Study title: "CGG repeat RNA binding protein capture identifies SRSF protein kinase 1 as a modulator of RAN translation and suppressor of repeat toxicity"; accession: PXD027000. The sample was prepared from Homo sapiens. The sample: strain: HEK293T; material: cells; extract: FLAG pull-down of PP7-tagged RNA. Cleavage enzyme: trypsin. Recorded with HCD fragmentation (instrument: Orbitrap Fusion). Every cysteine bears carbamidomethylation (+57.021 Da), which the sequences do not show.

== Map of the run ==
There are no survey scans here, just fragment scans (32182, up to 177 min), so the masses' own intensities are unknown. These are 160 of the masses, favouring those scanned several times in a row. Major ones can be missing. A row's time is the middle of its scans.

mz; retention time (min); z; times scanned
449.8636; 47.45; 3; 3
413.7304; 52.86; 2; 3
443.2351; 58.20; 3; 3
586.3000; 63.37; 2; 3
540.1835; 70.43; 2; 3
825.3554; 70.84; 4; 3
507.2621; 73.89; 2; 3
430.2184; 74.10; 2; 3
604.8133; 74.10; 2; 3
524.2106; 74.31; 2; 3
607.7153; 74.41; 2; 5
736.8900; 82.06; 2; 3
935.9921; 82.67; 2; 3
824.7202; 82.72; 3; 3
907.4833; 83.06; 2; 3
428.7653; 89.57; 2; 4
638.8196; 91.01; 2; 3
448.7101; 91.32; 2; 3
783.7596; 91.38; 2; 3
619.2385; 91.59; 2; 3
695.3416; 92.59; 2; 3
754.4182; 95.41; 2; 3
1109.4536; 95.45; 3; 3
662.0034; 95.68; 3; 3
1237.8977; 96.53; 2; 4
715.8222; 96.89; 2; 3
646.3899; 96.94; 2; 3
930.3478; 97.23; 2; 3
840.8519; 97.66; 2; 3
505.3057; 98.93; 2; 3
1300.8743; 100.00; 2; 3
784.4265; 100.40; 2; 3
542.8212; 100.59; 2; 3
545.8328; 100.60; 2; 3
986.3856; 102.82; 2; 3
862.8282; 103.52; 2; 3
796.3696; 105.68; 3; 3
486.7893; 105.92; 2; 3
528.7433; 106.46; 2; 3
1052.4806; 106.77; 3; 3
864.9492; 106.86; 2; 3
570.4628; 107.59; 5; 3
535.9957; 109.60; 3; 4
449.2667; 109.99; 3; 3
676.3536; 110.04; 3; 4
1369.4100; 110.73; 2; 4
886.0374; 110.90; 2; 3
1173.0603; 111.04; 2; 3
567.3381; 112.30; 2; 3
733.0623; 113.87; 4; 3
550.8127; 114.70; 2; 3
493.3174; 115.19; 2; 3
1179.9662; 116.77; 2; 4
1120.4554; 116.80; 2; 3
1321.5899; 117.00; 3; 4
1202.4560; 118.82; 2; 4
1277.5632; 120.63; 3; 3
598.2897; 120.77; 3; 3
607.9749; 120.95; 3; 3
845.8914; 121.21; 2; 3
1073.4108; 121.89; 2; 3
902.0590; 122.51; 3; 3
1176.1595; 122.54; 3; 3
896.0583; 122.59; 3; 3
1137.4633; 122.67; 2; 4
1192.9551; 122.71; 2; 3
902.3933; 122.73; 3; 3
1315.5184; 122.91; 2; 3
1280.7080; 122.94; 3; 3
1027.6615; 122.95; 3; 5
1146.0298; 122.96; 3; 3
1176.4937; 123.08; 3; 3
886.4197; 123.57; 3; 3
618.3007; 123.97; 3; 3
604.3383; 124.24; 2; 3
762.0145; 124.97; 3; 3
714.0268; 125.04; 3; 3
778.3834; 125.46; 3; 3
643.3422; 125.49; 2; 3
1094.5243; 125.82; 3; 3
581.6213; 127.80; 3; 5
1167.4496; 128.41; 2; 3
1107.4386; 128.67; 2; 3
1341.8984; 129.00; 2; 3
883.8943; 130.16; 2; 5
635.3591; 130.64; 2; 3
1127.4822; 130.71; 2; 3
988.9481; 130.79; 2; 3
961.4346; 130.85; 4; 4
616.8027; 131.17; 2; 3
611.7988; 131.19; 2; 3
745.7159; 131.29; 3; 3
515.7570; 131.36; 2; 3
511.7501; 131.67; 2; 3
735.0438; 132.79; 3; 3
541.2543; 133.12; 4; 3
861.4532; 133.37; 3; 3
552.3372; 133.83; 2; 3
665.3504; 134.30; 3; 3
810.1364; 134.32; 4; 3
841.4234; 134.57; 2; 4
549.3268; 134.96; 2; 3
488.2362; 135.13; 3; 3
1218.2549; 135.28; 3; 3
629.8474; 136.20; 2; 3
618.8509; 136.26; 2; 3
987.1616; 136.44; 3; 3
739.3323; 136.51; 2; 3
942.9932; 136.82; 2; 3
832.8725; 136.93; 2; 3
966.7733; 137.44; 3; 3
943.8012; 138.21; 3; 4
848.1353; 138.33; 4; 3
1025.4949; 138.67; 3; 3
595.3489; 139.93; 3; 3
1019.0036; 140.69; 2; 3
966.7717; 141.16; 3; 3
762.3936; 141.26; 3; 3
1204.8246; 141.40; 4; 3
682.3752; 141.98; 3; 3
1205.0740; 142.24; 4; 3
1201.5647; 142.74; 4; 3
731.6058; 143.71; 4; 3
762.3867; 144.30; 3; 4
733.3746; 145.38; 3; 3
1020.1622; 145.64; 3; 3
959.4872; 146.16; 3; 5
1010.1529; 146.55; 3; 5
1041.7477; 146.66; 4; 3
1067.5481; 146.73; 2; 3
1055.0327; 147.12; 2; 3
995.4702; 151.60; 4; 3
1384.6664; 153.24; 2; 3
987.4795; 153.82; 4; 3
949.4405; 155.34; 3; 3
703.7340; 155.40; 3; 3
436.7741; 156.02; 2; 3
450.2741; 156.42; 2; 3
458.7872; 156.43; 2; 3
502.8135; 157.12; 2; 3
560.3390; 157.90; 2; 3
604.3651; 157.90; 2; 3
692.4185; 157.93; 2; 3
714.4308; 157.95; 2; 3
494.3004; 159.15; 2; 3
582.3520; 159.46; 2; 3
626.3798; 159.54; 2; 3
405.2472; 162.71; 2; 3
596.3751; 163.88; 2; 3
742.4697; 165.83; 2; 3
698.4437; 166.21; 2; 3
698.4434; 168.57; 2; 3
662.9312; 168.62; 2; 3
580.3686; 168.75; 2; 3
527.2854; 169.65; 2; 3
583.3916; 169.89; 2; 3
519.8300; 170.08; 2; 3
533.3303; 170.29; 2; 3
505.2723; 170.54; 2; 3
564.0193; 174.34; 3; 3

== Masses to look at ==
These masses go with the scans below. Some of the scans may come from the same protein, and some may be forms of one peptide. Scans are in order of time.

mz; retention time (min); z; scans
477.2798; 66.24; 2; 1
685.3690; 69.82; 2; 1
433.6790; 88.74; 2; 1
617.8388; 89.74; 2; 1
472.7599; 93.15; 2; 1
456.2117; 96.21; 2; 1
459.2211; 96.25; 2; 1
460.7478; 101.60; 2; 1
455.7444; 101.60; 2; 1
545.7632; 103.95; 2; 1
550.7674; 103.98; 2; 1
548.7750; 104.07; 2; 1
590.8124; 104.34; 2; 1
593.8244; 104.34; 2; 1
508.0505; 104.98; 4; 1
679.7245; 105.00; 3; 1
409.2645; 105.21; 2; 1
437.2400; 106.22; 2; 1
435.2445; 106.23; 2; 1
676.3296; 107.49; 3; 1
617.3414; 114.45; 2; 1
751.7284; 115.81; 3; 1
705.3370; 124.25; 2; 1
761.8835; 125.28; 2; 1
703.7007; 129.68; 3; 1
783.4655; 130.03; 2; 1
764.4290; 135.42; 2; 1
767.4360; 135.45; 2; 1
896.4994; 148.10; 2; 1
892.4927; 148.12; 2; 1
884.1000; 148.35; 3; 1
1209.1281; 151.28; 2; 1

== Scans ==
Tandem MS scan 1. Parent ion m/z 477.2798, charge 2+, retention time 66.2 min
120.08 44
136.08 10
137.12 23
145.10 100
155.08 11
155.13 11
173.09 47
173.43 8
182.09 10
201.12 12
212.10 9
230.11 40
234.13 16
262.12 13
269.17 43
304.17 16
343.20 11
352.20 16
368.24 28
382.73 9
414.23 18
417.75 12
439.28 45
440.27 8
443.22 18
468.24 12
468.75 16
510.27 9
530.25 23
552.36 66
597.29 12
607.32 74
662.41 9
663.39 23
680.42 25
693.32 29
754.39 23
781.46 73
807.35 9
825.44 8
Match: TATQLAVNK(+8) (99%)
Ions assigned:
- 155.13: y(1)
- 269.17: y(2)
- 368.24: y(3)
- 439.28: y(4)
- 552.36: y(5)
- 680.42: y(6)
- 781.46: y(7)
- 173.09: b(2)
- 137.12: y(1)-18
- 663.39: y(6)-17
- 417.75: y(8)-18^2+
- 155.08: b(2)-18
- 145.10: a(2)
- 212.10: int(TQ-18)
- 230.11: int(TQ)
- 343.20: int(TQL)
- 414.23: int(ATQL)

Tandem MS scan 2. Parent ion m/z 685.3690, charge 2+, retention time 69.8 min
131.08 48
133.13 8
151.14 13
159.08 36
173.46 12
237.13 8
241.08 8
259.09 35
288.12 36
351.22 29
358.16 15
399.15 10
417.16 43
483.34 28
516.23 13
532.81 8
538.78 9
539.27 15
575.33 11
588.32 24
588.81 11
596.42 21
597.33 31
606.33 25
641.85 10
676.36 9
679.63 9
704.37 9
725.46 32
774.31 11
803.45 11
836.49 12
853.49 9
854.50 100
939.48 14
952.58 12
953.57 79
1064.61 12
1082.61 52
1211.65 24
Match: SAEEVEEIK(+4)AEK(+4) (99%)
Ions assigned:
- 151.14: y(1)
- 351.22: y(3)
- 483.34: y(4)
- 596.42: y(5)
- 725.46: y(6)
- 854.50: y(7)
- 953.57: y(8)
- 1082.61: y(9)
- 1211.65: y(10)
- 606.33: y(10)^2+
- 641.85: y(11)^2+
- 159.08: b(2)
- 288.12: b(3)
- 417.16: b(4)
- 516.23: b(5)
- 774.31: b(7)
- 133.13: y(1)-18
- 836.49: y(7)-18
- 1064.61: y(9)-18
- 532.81: y(9)-18^2+
- 597.33: y(10)-18^2+
- 399.15: b(4)-18
- 131.08: a(2)
- 676.36: precursor-18^2+
- 241.08: int(EE-18)
- 259.09: int(EE)
- 358.16: int(EEV)

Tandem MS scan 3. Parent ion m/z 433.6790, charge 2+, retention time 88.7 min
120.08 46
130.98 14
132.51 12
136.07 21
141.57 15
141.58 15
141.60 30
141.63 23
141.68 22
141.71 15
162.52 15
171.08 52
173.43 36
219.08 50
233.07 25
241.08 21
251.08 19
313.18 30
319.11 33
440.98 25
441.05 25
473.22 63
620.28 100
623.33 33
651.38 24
Match: DMFCAGR(+10) (98%)
Ions assigned:
- 313.18: y(3)
- 473.22: y(4)
- 620.28: y(5)
- 219.08: a(2)
- 120.08: imm. F

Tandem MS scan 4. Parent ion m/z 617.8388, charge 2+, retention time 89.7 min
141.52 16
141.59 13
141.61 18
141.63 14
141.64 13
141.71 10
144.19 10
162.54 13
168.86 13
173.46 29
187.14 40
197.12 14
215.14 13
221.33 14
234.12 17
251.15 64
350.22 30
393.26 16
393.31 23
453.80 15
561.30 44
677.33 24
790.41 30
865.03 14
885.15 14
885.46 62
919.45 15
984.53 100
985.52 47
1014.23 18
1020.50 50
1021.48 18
Match: IHVDFSQSVAK(+4) (60%); alternatively none of these (40%)
Ions assigned:
- 885.46: y(8)
- 984.53: y(9)
- 561.30: y(10)^2+
- 251.15: b(2)
- 350.22: b(3)

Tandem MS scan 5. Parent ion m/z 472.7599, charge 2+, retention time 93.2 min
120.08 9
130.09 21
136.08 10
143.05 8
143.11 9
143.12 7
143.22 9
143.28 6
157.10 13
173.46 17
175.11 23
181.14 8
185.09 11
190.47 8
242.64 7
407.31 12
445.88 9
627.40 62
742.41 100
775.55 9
Match: TTDGYLLR(+6) (99%)
Ions assigned:
- 181.14: y(1)
- 407.31: y(3)
- 627.40: y(5)
- 742.41: y(6)
- 185.09: b(2)-18
- 175.11: a(2)
- 136.08: imm. Y

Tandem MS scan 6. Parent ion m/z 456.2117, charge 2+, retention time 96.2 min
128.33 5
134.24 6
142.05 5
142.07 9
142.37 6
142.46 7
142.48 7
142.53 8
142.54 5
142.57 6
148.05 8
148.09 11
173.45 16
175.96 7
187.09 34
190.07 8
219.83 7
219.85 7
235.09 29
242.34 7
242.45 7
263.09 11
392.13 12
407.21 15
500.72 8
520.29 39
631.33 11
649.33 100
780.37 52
Match: MMEIMTR (98%)
Ions assigned:
- 407.21: y(3)
- 520.29: y(4)
- 649.33: y(5)
- 780.37: y(6)
- 263.09: b(2)
- 392.13: b(3)
- 235.09: a(2)

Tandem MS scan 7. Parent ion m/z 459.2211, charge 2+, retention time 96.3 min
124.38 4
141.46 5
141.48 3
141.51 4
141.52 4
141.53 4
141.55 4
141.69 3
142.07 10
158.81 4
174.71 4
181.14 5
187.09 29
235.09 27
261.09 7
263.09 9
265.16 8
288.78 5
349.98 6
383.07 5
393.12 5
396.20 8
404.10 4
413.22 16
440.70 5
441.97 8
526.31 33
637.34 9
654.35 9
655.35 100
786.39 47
Against scan 6, this peptide measures about 6.02 Da heavier. The peaks in common include scan 6's b(2). Shifted by that mass: scan 6's y(3) to 413.22, y(4) to 526.31, y(5) to 655.35, y(6) to 786.39.
Match: MMEIMTR(+6) (99%)
Ions assigned:
- 181.14: y(1)
- 413.22: y(3)
- 526.31: y(4)
- 655.35: y(5)
- 786.39: y(6)
- 263.09: b(2)
- 265.16: y(2)-17
- 396.20: y(3)-17
- 637.34: y(5)-18
- 235.09: a(2)
- 261.09: int(ME)

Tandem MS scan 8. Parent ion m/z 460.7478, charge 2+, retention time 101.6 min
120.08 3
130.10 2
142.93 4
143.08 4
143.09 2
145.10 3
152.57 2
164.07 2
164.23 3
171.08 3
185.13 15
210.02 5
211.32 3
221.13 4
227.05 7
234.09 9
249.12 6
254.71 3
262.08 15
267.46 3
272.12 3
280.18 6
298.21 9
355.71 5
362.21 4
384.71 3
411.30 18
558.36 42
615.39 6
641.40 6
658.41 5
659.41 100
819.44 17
Match: TCTFILR(+10) (99%)
Ions assigned:
- 185.13: y(1)
- 298.21: y(2)
- 411.30: y(3)
- 558.36: y(4)
- 659.41: y(5)
- 819.44: y(6)
- 262.08: b(2)
- 641.40: y(5)-18
- 234.09: a(2)
- 221.13: int(TF-28)
- 249.12: int(TF)
- 362.21: int(TFI)
- 120.08: imm. F

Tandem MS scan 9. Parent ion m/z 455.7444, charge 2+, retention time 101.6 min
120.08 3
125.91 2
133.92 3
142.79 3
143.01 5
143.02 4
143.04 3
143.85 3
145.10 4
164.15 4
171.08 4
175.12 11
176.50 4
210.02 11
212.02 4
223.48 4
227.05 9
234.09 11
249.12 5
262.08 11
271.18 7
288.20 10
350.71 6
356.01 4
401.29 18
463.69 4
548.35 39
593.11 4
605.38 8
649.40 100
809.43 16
Compared with scan 8, this peptide measures about 10.01 Da lighter. Recurring here: scan 8's b(2). Shifted by that mass: scan 8's y(1) to 175.12, y(2) to 288.20, y(3) to 401.29, y(4) to 548.35, y(5) to 649.40.
Match: TCTFILR (99%)
Ions assigned:
- 175.12: y(1)
- 288.20: y(2)
- 401.29: y(3)
- 548.35: y(4)
- 649.40: y(5)
- 809.43: y(6)
- 262.08: b(2)
- 271.18: y(2)-17
- 234.09: a(2)
- 249.12: int(TF)
- 120.08: imm. F

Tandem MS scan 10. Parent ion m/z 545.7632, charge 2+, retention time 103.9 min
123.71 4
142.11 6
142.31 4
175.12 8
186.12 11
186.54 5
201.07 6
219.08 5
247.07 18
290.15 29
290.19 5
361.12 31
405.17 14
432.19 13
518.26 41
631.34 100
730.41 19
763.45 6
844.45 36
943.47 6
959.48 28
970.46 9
Match: MDNVLIDDR (99%)
Ions assigned:
- 175.12: y(1)
- 290.15: y(2)
- 405.17: y(3)
- 518.26: y(4)
- 631.34: y(5)
- 730.41: y(6)
- 844.45: y(7)
- 959.48: y(8)
- 247.07: b(2)
- 361.12: b(3)
- 219.08: a(2)

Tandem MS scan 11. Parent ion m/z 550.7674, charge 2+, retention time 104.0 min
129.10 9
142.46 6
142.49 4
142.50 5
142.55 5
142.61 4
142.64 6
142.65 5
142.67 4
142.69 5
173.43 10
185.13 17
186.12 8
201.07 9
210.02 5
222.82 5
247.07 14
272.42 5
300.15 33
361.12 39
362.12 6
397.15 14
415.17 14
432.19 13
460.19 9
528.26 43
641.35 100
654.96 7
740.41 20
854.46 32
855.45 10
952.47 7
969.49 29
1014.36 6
Compared with scan 10, the neutral mass is about 10.01 Da heavier. Recurring here: that scan's b(2) and b(3). Shifted by that mass: that scan's y(1) to 185.13, y(2) to 300.15, y(4) to 528.26, y(5) to 641.35, y(6) to 740.41.
Match: MDNVLIDDR(+10) (99%)
Ions assigned:
- 185.13: y(1)
- 300.15: y(2)
- 528.26: y(4)
- 641.35: y(5)
- 740.41: y(6)
- 854.46: y(7)
- 969.49: y(8)
- 247.07: b(2)
- 361.12: b(3)
- 460.19: b(4)
- 432.19: a(4)

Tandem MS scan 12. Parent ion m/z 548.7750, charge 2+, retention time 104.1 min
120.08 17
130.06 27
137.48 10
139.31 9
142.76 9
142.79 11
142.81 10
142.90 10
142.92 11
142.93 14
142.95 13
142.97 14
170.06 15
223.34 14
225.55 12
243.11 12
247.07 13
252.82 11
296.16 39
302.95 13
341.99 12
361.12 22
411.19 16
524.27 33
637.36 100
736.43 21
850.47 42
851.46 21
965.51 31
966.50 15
Relative to scan 10, the neutral mass is about 6.02 Da heavier. The peaks in common include scan 10's b(2) and b(3). Shifted by that mass: scan 10's y(2) to 296.16, y(3) to 411.19, y(4) to 524.27, y(5) to 637.36, y(6) to 736.43.
Match: MDNVLIDDR(+6) (99%)
Ions assigned:
- 296.16: y(2)
- 411.19: y(3)
- 524.27: y(4)
- 637.36: y(5)
- 736.43: y(6)
- 850.47: y(7)
- 247.07: b(2)
- 361.12: b(3)

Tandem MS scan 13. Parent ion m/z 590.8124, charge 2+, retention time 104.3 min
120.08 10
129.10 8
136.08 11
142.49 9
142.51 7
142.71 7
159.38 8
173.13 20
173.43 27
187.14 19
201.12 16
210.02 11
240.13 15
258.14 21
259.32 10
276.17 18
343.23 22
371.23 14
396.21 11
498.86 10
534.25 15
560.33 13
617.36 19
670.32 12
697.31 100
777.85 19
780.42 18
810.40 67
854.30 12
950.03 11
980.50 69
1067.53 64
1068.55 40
Match: ISGLIYEETR (99%)
Ions assigned:
- 276.17: y(2)
- 534.25: y(4)
- 697.31: y(5)
- 810.40: y(6)
- 980.50: y(8)
- 1067.53: y(9)
- 201.12: b(2)
- 258.14: b(3)
- 371.23: b(4)
- 240.13: b(3)-18
- 173.13: a(2)
- 343.23: a(4)
- 136.08: imm. Y

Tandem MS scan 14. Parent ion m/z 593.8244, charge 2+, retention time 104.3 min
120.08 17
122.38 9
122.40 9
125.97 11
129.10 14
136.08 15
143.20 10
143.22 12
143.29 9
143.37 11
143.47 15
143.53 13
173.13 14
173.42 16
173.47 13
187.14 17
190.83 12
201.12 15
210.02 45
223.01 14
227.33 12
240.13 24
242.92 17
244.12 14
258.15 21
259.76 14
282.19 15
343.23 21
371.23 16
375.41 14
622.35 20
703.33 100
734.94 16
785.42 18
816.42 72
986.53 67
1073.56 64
Compared with scan 13, the neutral mass is about 6.02 Da heavier. Shared peaks include that scan's b(2), b(3) and b(4). Shifted by that mass: scan 13's y(2) to 282.19, y(5) to 703.33, y(6) to 816.42, y(8) to 986.53, y(9) to 1073.56.
Match: ISGLIYEETR(+6) (99%)
Ions assigned:
- 282.19: y(2)
- 703.33: y(5)
- 816.42: y(6)
- 986.53: y(8)
- 1073.56: y(9)
- 201.12: b(2)
- 258.15: b(3)
- 371.23: b(4)
- 240.13: b(3)-18
- 173.13: a(2)
- 343.23: a(4)
- 136.08: imm. Y

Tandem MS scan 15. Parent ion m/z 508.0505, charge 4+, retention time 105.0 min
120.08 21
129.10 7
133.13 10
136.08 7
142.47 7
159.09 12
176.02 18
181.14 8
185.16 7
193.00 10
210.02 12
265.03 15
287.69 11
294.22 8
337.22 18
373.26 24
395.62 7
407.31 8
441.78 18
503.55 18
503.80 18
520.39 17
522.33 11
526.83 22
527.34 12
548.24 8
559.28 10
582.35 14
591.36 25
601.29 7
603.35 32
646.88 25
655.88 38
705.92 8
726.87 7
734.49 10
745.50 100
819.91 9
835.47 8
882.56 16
Match: QVK(+4)PYVEEGLHPQIIIR(+6) (99%)
Ions assigned:
- 181.14: y(1)
- 294.22: y(2)
- 407.31: y(3)
- 520.39: y(4)
- 745.50: y(6)
- 373.26: y(6)^2+
- 882.56: y(7)
- 441.78: y(7)^2+
- 526.83: y(9)^2+
- 591.36: y(10)^2+
- 655.88: y(11)^2+
- 835.47: y(14)^2+
- 582.35: y(10)-18^2+
- 646.88: y(11)-18^2+
- 603.35: b(5)-17
- 503.55: precursor-18^4+
- 503.80: precursor-17^4+
- 136.08: imm. Y

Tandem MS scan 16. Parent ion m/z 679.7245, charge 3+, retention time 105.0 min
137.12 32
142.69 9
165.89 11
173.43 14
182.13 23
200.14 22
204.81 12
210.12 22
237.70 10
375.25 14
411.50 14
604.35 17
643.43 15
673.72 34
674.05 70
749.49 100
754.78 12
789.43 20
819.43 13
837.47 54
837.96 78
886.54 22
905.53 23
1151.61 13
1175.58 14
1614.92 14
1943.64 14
Match: QVK(+8)PYVEEGLHPQIIIR(+10) (90%)
Ions assigned:
- 749.49: y(6)
- 375.25: y(6)^2+
- 886.54: y(7)
- 837.47: y(14)^2+
- 905.53: y(15)^2+
- 1151.61: b(10)
- 210.12: b(2)-18
- 200.14: a(2)
- 673.72: precursor-18^3+
- 674.05: precursor-17^3+
- 837.96: y(14)^2+ 13C

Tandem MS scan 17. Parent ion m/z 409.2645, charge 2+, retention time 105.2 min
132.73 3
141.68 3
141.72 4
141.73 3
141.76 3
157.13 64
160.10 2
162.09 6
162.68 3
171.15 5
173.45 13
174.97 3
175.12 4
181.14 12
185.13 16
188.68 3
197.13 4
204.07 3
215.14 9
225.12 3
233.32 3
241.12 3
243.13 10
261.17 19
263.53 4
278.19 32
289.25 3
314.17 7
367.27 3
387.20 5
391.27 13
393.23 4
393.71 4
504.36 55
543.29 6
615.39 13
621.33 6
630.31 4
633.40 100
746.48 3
Match: ALEIIPR(+6) (99%)
Ions assigned:
- 181.14: y(1)
- 278.19: y(2)
- 391.27: y(3)
- 504.36: y(4)
- 633.40: y(5)
- 746.48: y(6)
- 185.13: b(2)
- 314.17: b(3)
- 261.17: y(2)-17
- 615.39: y(5)-18
- 157.13: a(2)
- 215.14: int(LE-28)
- 225.12: int(LE-18)
- 243.13: int(LE)

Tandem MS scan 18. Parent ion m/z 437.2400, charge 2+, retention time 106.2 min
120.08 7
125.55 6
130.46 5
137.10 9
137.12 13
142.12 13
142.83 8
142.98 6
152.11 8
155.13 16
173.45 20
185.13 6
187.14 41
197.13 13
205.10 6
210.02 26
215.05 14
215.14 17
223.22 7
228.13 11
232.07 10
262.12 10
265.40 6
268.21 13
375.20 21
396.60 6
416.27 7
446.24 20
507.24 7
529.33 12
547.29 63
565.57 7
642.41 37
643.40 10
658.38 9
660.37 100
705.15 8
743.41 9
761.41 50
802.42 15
Match: ACLNFLK(+8) (99%)
Ions assigned:
- 155.13: y(1)
- 268.21: y(2)
- 529.33: y(4)
- 642.41: y(5)
- 802.42: y(6)
- 232.07: b(2)
- 137.12: y(1)-18
- 120.08: imm. F

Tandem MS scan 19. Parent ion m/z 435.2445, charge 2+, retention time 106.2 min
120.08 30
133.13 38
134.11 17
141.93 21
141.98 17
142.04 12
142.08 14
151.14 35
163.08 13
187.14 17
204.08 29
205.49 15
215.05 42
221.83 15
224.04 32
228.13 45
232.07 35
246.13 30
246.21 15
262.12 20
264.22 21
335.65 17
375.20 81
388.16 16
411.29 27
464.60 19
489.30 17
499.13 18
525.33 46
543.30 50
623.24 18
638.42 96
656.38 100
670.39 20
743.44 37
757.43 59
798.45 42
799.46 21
Against scan 18, the neutral mass is about 3.99 Da lighter. Shared peaks include scan 18's b(2). Shifted by that mass: that scan's y(1) to 151.14, y(2) to 264.22, y(4) to 525.33, y(5) to 638.42, y(6) to 798.45.
Match: ACLNFLK(+4) (99%)
Ions assigned:
- 151.14: y(1)
- 264.22: y(2)
- 411.29: y(3)
- 525.33: y(4)
- 638.42: y(5)
- 798.45: y(6)
- 232.07: b(2)
- 133.13: y(1)-18
- 134.11: y(1)-17
- 204.08: a(2)
- 375.20: int(LNF)
- 388.16: int(CLN)
- 120.08: imm. F

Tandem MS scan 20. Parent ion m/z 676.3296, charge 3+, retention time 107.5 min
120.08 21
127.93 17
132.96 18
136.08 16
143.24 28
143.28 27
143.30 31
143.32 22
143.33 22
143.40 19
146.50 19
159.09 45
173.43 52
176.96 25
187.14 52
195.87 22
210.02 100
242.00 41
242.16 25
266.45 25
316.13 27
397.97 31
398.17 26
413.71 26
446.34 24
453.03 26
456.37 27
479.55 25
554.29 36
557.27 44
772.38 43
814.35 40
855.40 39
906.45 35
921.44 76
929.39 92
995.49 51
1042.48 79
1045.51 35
Match: QDTK(+8)YDLILDEQAEDSK(+8) (85%); alternatively none of these (15%)
Ions assigned:
- 242.16: y(2)
- 557.27: y(5)
- 814.35: y(7)
- 929.39: y(8)
- 1042.48: y(9)
- 855.40: b(7)-17
- 136.08: imm. Y

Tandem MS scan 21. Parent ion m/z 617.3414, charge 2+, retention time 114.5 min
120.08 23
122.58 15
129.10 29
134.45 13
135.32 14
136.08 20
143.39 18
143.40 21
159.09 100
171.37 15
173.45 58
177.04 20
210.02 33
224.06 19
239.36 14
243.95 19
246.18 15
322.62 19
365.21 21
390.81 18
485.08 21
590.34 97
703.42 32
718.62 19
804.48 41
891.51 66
Match: GVWSTLPVNEK(+4) (90%)
Ions assigned:
- 590.34: y(5)
- 703.42: y(6)
- 804.48: y(7)
- 891.51: y(8)
- 129.10: a(2)
- 159.09: imm. W

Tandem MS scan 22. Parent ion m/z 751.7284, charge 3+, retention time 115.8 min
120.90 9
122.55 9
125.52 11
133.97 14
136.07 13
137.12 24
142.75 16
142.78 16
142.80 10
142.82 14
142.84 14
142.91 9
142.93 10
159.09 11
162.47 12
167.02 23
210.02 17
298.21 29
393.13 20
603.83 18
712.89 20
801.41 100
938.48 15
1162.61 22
Match: K(+8)INETFVDK(+8)DFVPYQDIR(+10) (60%); alternatively none of these (40%)
Ions assigned:
- 298.21: y(2)
- 801.41: y(6)
- 603.83: b(10)^2+
- 938.48: b(8)-17
- 136.07: imm. Y

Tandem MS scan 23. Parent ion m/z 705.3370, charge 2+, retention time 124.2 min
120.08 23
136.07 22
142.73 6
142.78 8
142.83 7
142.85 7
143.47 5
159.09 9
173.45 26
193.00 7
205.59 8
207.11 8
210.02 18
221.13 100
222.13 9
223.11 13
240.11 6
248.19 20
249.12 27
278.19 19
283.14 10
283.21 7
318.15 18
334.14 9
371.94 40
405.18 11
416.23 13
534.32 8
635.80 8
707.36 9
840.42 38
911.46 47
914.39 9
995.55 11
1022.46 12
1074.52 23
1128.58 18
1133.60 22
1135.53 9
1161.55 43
Match: TFSYAGFEMQPK(+4) (85%); alternatively none of these (15%)
Ions assigned:
- 248.19: y(2)
- 840.42: y(7)
- 911.46: y(8)
- 1074.52: y(9)
- 1161.55: y(10)
- 249.12: b(2)
- 318.15: b(3)-18
- 221.13: a(2)
- 334.14: int(GFE)
- 405.18: int(AGFE)
- 120.08: imm. F
- 136.07: imm. Y

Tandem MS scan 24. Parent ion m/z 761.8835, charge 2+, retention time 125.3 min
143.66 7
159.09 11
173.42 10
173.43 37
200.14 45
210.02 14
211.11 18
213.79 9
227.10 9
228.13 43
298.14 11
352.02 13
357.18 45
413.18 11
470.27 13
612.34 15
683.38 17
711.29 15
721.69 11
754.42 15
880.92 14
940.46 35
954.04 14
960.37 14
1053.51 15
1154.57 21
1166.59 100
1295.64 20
Match: NLEPEWAAAASEVK(+8) (90%)
Ions assigned:
- 470.27: y(4)
- 612.34: y(6)
- 683.38: y(7)
- 754.42: y(8)
- 1166.59: y(11)
- 1295.64: y(12)
- 228.13: b(2)
- 357.18: b(3)
- 1053.51: b(10)
- 211.11: b(2)-17
- 200.14: a(2)
- 227.10: int(EP)
- 413.18: int(PEW)
- 159.09: imm. W

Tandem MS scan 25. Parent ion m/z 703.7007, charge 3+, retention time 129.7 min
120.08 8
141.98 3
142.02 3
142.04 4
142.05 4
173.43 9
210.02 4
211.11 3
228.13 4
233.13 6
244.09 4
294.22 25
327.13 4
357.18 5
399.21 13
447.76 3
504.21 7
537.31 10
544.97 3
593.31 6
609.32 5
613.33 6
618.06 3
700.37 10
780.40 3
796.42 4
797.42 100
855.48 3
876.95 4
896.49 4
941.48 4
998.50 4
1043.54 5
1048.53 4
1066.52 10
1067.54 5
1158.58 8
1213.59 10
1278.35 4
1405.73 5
Match: INETFVDK(+4)DFVPYQDIR(+6) (99%)
Ions assigned:
- 294.22: y(2)
- 537.31: y(4)
- 700.37: y(5)
- 797.42: y(6)
- 399.21: y(6)^2+
- 896.49: y(7)
- 1043.54: y(8)
- 1158.58: y(9)
- 1405.73: y(11)
- 876.95: y(14)^2+
- 941.48: y(15)^2+
- 998.50: y(16)^2+
- 228.13: b(2)
- 357.18: b(3)
- 1066.52: b(9)
- 1213.59: b(10)
- 780.40: y(6)-17
- 211.11: b(2)-17
- 1048.53: b(9)-18
- 244.09: int(NE)
- 504.21: int(PYQD)
- 120.08: imm. F

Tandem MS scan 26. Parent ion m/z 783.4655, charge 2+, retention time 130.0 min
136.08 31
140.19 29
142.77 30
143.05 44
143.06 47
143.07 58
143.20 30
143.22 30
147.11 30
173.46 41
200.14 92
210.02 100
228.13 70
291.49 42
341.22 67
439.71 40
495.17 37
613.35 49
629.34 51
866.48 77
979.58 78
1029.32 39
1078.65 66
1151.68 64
Match: NILFVITK(+8)PDVYK(+8) (99%)
Ions assigned:
- 629.34: y(5)
- 866.48: y(7)
- 979.58: y(8)
- 1078.65: y(9)
- 613.35: y(10)^2+
- 228.13: b(2)
- 341.22: b(3)
- 200.14: a(2)
- 136.08: imm. Y

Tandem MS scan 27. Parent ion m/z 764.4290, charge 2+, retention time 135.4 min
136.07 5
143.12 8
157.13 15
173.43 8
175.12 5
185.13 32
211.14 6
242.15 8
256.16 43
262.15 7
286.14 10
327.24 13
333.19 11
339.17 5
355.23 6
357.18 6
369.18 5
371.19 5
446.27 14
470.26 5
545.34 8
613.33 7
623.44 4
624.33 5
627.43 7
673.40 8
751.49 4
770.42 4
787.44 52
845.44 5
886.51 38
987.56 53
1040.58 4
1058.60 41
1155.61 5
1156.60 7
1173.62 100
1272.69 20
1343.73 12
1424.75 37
Match: LAAVDATVNQVLASR (99%)
Ions assigned:
- 175.12: y(1)
- 262.15: y(2)
- 333.19: y(3)
- 446.27: y(4)
- 545.34: y(5)
- 673.40: y(6)
- 787.44: y(7)
- 886.51: y(8)
- 987.56: y(9)
- 1058.60: y(10)
- 1173.62: y(11)
- 1272.69: y(12)
- 1343.73: y(13)
- 185.13: b(2)
- 256.16: b(3)
- 355.23: b(4)
- 470.26: b(5)
- 770.42: y(7)-17
- 1040.58: y(10)-18
- 1155.61: y(11)-18
- 1156.60: y(11)-17
- 624.33: b(7)-18
- 157.13: a(2)
- 327.24: a(4)
- 242.15: int(AAV)
- 286.14: int(AVD)
- 357.18: int(AAVD)

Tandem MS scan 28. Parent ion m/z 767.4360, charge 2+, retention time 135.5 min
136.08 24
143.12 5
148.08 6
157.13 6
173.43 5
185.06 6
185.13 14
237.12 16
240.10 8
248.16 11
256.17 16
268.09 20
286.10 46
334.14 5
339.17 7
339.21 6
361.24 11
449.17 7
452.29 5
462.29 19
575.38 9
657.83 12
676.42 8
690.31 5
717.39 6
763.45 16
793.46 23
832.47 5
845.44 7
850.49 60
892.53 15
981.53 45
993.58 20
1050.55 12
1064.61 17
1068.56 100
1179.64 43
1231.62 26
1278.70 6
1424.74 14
Compared with scan 27, this peptide measures about 6.01 Da heavier. The peaks in common include scan 27's b(2) and b(3). Moved by the same mass: scan 27's y(3) to 339.21, y(4) to 452.29, y(7) to 793.46, y(8) to 892.53, y(9) to 993.58.
Match: LAAVDATVNQVLASR(+6) (99%)
Ions assigned:
- 339.21: y(3)
- 452.29: y(4)
- 793.46: y(7)
- 892.53: y(8)
- 993.58: y(9)
- 1064.61: y(10)
- 1179.64: y(11)
- 1278.70: y(12)
- 185.13: b(2)
- 256.17: b(3)
- 157.13: a(2)

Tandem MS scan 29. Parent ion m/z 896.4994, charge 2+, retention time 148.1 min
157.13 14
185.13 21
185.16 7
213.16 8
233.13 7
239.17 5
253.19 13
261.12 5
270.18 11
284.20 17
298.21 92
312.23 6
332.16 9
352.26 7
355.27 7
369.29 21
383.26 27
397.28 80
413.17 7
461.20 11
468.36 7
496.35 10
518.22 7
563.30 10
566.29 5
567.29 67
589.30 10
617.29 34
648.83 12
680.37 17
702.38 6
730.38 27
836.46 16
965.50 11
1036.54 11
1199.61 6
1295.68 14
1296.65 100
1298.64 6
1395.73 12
Match: ALIVVPYAEGVIPDEAK(+8) (99%)
Ions assigned:
- 567.29: y(5)
- 680.37: y(6)
- 836.46: y(8)
- 965.50: y(9)
- 1036.54: y(10)
- 1199.61: y(11)
- 1296.65: y(12)
- 648.83: y(12)^2+
- 1395.73: y(13)
- 185.13: b(2)
- 298.21: b(3)
- 397.28: b(4)
- 496.35: b(5)
- 157.13: a(2)
- 369.29: a(4)
- 468.36: a(5)
- 185.16: int(IV-28)
- 213.16: int(IV)
- 233.13: int(PY-28)
- 261.12: int(PY)
- 270.18: int(GVI)
- 312.23: int(IVV)
- 332.16: int(PYA)
- 413.17: int(PDEA)
- 461.20: int(PYAE)
- 518.22: int(PYAEG)
- 617.29: int(PYAEGV)

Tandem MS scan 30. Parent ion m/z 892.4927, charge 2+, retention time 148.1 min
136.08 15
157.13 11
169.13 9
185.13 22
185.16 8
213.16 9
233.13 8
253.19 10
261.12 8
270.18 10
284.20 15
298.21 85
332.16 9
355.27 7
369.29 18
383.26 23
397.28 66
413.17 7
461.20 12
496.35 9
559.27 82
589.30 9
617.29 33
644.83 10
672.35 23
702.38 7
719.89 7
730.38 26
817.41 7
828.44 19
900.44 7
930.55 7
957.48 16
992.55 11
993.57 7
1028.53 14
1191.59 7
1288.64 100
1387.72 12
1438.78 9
Against scan 29, this peptide measures about 8.01 Da lighter. Shared peaks include scan 29's b(2), b(3), b(4) and b(5). Shifted by that mass: that scan's y(5) to 559.27, y(6) to 672.35, y(8) to 828.44, y(9) to 957.48, y(10) to 1028.53.
Match: ALIVVPYAEGVIPDEAK (99%)
Ions assigned:
- 559.27: y(5)
- 672.35: y(6)
- 828.44: y(8)
- 957.48: y(9)
- 1028.53: y(10)
- 1191.59: y(11)
- 1288.64: y(12)
- 644.83: y(12)^2+
- 1387.72: y(13)
- 185.13: b(2)
- 298.21: b(3)
- 397.28: b(4)
- 496.35: b(5)
- 157.13: a(2)
- 369.29: a(4)
- 185.16: int(IV-28)
- 213.16: int(IV)
- 233.13: int(PY-28)
- 261.12: int(PY)
- 270.18: int(GVI)
- 332.16: int(PYA)
- 413.17: int(PDEA)
- 461.20: int(PYAE)
- 617.29: int(PYAEGV)
- 136.08: imm. Y

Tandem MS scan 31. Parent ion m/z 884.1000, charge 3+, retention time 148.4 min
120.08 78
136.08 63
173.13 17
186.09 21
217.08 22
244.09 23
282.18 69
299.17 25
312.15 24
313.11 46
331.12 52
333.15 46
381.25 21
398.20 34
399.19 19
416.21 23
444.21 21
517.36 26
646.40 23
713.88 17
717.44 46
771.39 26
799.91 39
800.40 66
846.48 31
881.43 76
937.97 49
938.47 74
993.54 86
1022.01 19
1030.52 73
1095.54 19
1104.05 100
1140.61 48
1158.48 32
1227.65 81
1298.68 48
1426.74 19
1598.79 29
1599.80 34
Match: GGESIFGQLYGDQASFFEAEK(+8)VPR(+10) (99%)
Ions assigned:
- 282.18: y(2)
- 381.25: y(3)
- 517.36: y(4)
- 646.40: y(5)
- 717.44: y(6)
- 846.48: y(7)
- 993.54: y(8)
- 1140.61: y(9)
- 1227.65: y(10)
- 1298.68: y(11)
- 1426.74: y(12)
- 713.88: y(12)^2+
- 771.39: y(13)^2+
- 1598.79: y(14)
- 799.91: y(14)^2+
- 881.43: y(15)^2+
- 937.97: y(16)^2+
- 1030.52: y(18)^2+
- 1104.05: y(19)^2+
- 244.09: b(3)
- 331.12: b(4)
- 444.21: b(5)
- 1022.01: y(18)-17^2+
- 1095.54: y(19)-17^2+
- 313.11: b(4)-18
- 416.21: a(5)
- 186.09: int(GQ)
- 217.08: int(ES)
- 299.17: int(GQL)
- 333.15: int(FGQ)
- 120.08: imm. F
- 136.08: imm. Y
- 938.47: y(16)^2+ 13C
- 1599.80: y(14) 13C

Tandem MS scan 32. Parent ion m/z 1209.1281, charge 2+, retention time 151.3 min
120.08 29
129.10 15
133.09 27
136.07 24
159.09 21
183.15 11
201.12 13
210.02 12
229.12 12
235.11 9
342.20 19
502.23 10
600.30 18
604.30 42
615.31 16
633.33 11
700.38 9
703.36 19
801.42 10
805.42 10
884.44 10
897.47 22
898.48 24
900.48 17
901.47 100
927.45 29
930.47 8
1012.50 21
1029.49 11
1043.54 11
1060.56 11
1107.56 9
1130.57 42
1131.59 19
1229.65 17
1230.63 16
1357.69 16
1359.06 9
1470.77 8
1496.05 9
Match: LLDFGSLSNLQVTQPTVGMNFK(+8) (90%)
Ions assigned:
- 604.30: y(5)
- 703.36: y(6)
- 901.47: y(8)
- 1130.57: y(10)
- 1229.65: y(11)
- 1357.69: y(12)
- 1470.77: y(13)
- 342.20: b(3)
- 633.33: b(6)
- 1060.56: b(10)
- 884.44: y(8)-17
- 1012.50: y(9)-17
- 615.31: b(6)-18
- 930.47: b(9)-17
- 1043.54: b(10)-17
- 201.12: int(SL)
- 229.12: int(LD)
- 120.08: imm. F

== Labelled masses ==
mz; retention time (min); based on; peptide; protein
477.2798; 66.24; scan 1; TATQLAVNK(+8); CCT7
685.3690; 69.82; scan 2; SAEEVEEIK(+4)AEK(+4); PPIL4
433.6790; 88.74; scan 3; DMFCAGR(+10); CCT7
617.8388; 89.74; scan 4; IHVDFSQSVAK(+4) (uncertain); PPIL4, if the peptide is right
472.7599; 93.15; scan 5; TTDGYLLR(+6); RPS3A
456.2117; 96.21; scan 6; MMEIMTR; RPS3A
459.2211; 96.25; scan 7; MMEIMTR(+6); RPS3A
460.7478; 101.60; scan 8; TCTFILR(+10); CCT7
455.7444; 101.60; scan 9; TCTFILR; CCT7
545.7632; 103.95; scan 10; MDNVLIDDR; PPIL4
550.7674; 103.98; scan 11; MDNVLIDDR(+10); PPIL4
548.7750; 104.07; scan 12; MDNVLIDDR(+6); PPIL4
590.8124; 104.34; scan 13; ISGLIYEETR; H4C1
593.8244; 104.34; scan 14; ISGLIYEETR(+6); H4C1
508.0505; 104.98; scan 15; QVK(+4)PYVEEGLHPQIIIR(+6); CCT7
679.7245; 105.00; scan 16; QVK(+8)PYVEEGLHPQIIIR(+10); CCT7
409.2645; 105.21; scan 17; ALEIIPR(+6); CCT7 (or a close relative)
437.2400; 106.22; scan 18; ACLNFLK(+8); PPIL4
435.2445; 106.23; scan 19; ACLNFLK(+4); PPIL4
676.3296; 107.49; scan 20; QDTK(+8)YDLILDEQAEDSK(+8); PPIL4
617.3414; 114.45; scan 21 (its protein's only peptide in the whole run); GVWSTLPVNEK(+4); YTHDC1 (rests on one peptide)
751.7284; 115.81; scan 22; K(+8)INETFVDK(+8)DFVPYQDIR(+10) (uncertain); PPIL4, if the peptide is right
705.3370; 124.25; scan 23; TFSYAGFEMQPK(+4); CCT7
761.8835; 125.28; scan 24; NLEPEWAAAASEVK(+8); PDIA6
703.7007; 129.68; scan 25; INETFVDK(+4)DFVPYQDIR(+6); PPIL4
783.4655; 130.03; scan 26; NILFVITK(+8)PDVYK(+8); NACA (or a close relative)
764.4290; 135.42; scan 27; LAAVDATVNQVLASR; PDIA6
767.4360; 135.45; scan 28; LAAVDATVNQVLASR(+6); PDIA6
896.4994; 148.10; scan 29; ALIVVPYAEGVIPDEAK(+8); SRSF11
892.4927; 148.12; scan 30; ALIVVPYAEGVIPDEAK; SRSF11
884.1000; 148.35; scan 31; GGESIFGQLYGDQASFFEAEK(+8)VPR(+10); PPIL4
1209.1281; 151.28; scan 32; LLDFGSLSNLQVTQPTVGMNFK(+8); RPS17

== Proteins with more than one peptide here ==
- Scans 1, 3, 8, 9, 15, 16, 17 and 23: 6 peptides of T-complex protein 1 subunit eta (CCT7, Q99832). These scans cover residues 107-123, 127-135, 219-230, 307-313, 369-375 and 441-447 of its 543 residues. 1 of the peptides could also come from a close relative.
- Scans 2, 10, 11, 12, 18, 19, 20, 25 and 31: 6 peptides of Peptidyl-prolyl cis-trans isomerase-like 4 (PPIL4, Q8WUA2). These scans cover residues 24-30, 62-85, 139-155, 204-215, 301-309 and 359-375 of its 492 residues. Scans 4 and 22 may belong here too.
- Scans 5, 6 and 7: 2 peptides of Small ribosomal subunit protein eS1 (RPS3A, P61247). These scans cover residues 129-136 and 168-174 of its 264 residues.
- Scans 24, 27 and 28: 2 peptides of Protein disulfide-isomerase A6 (PDIA6, Q15084). These scans cover residues 195-208 and 217-231 of its 440 residues.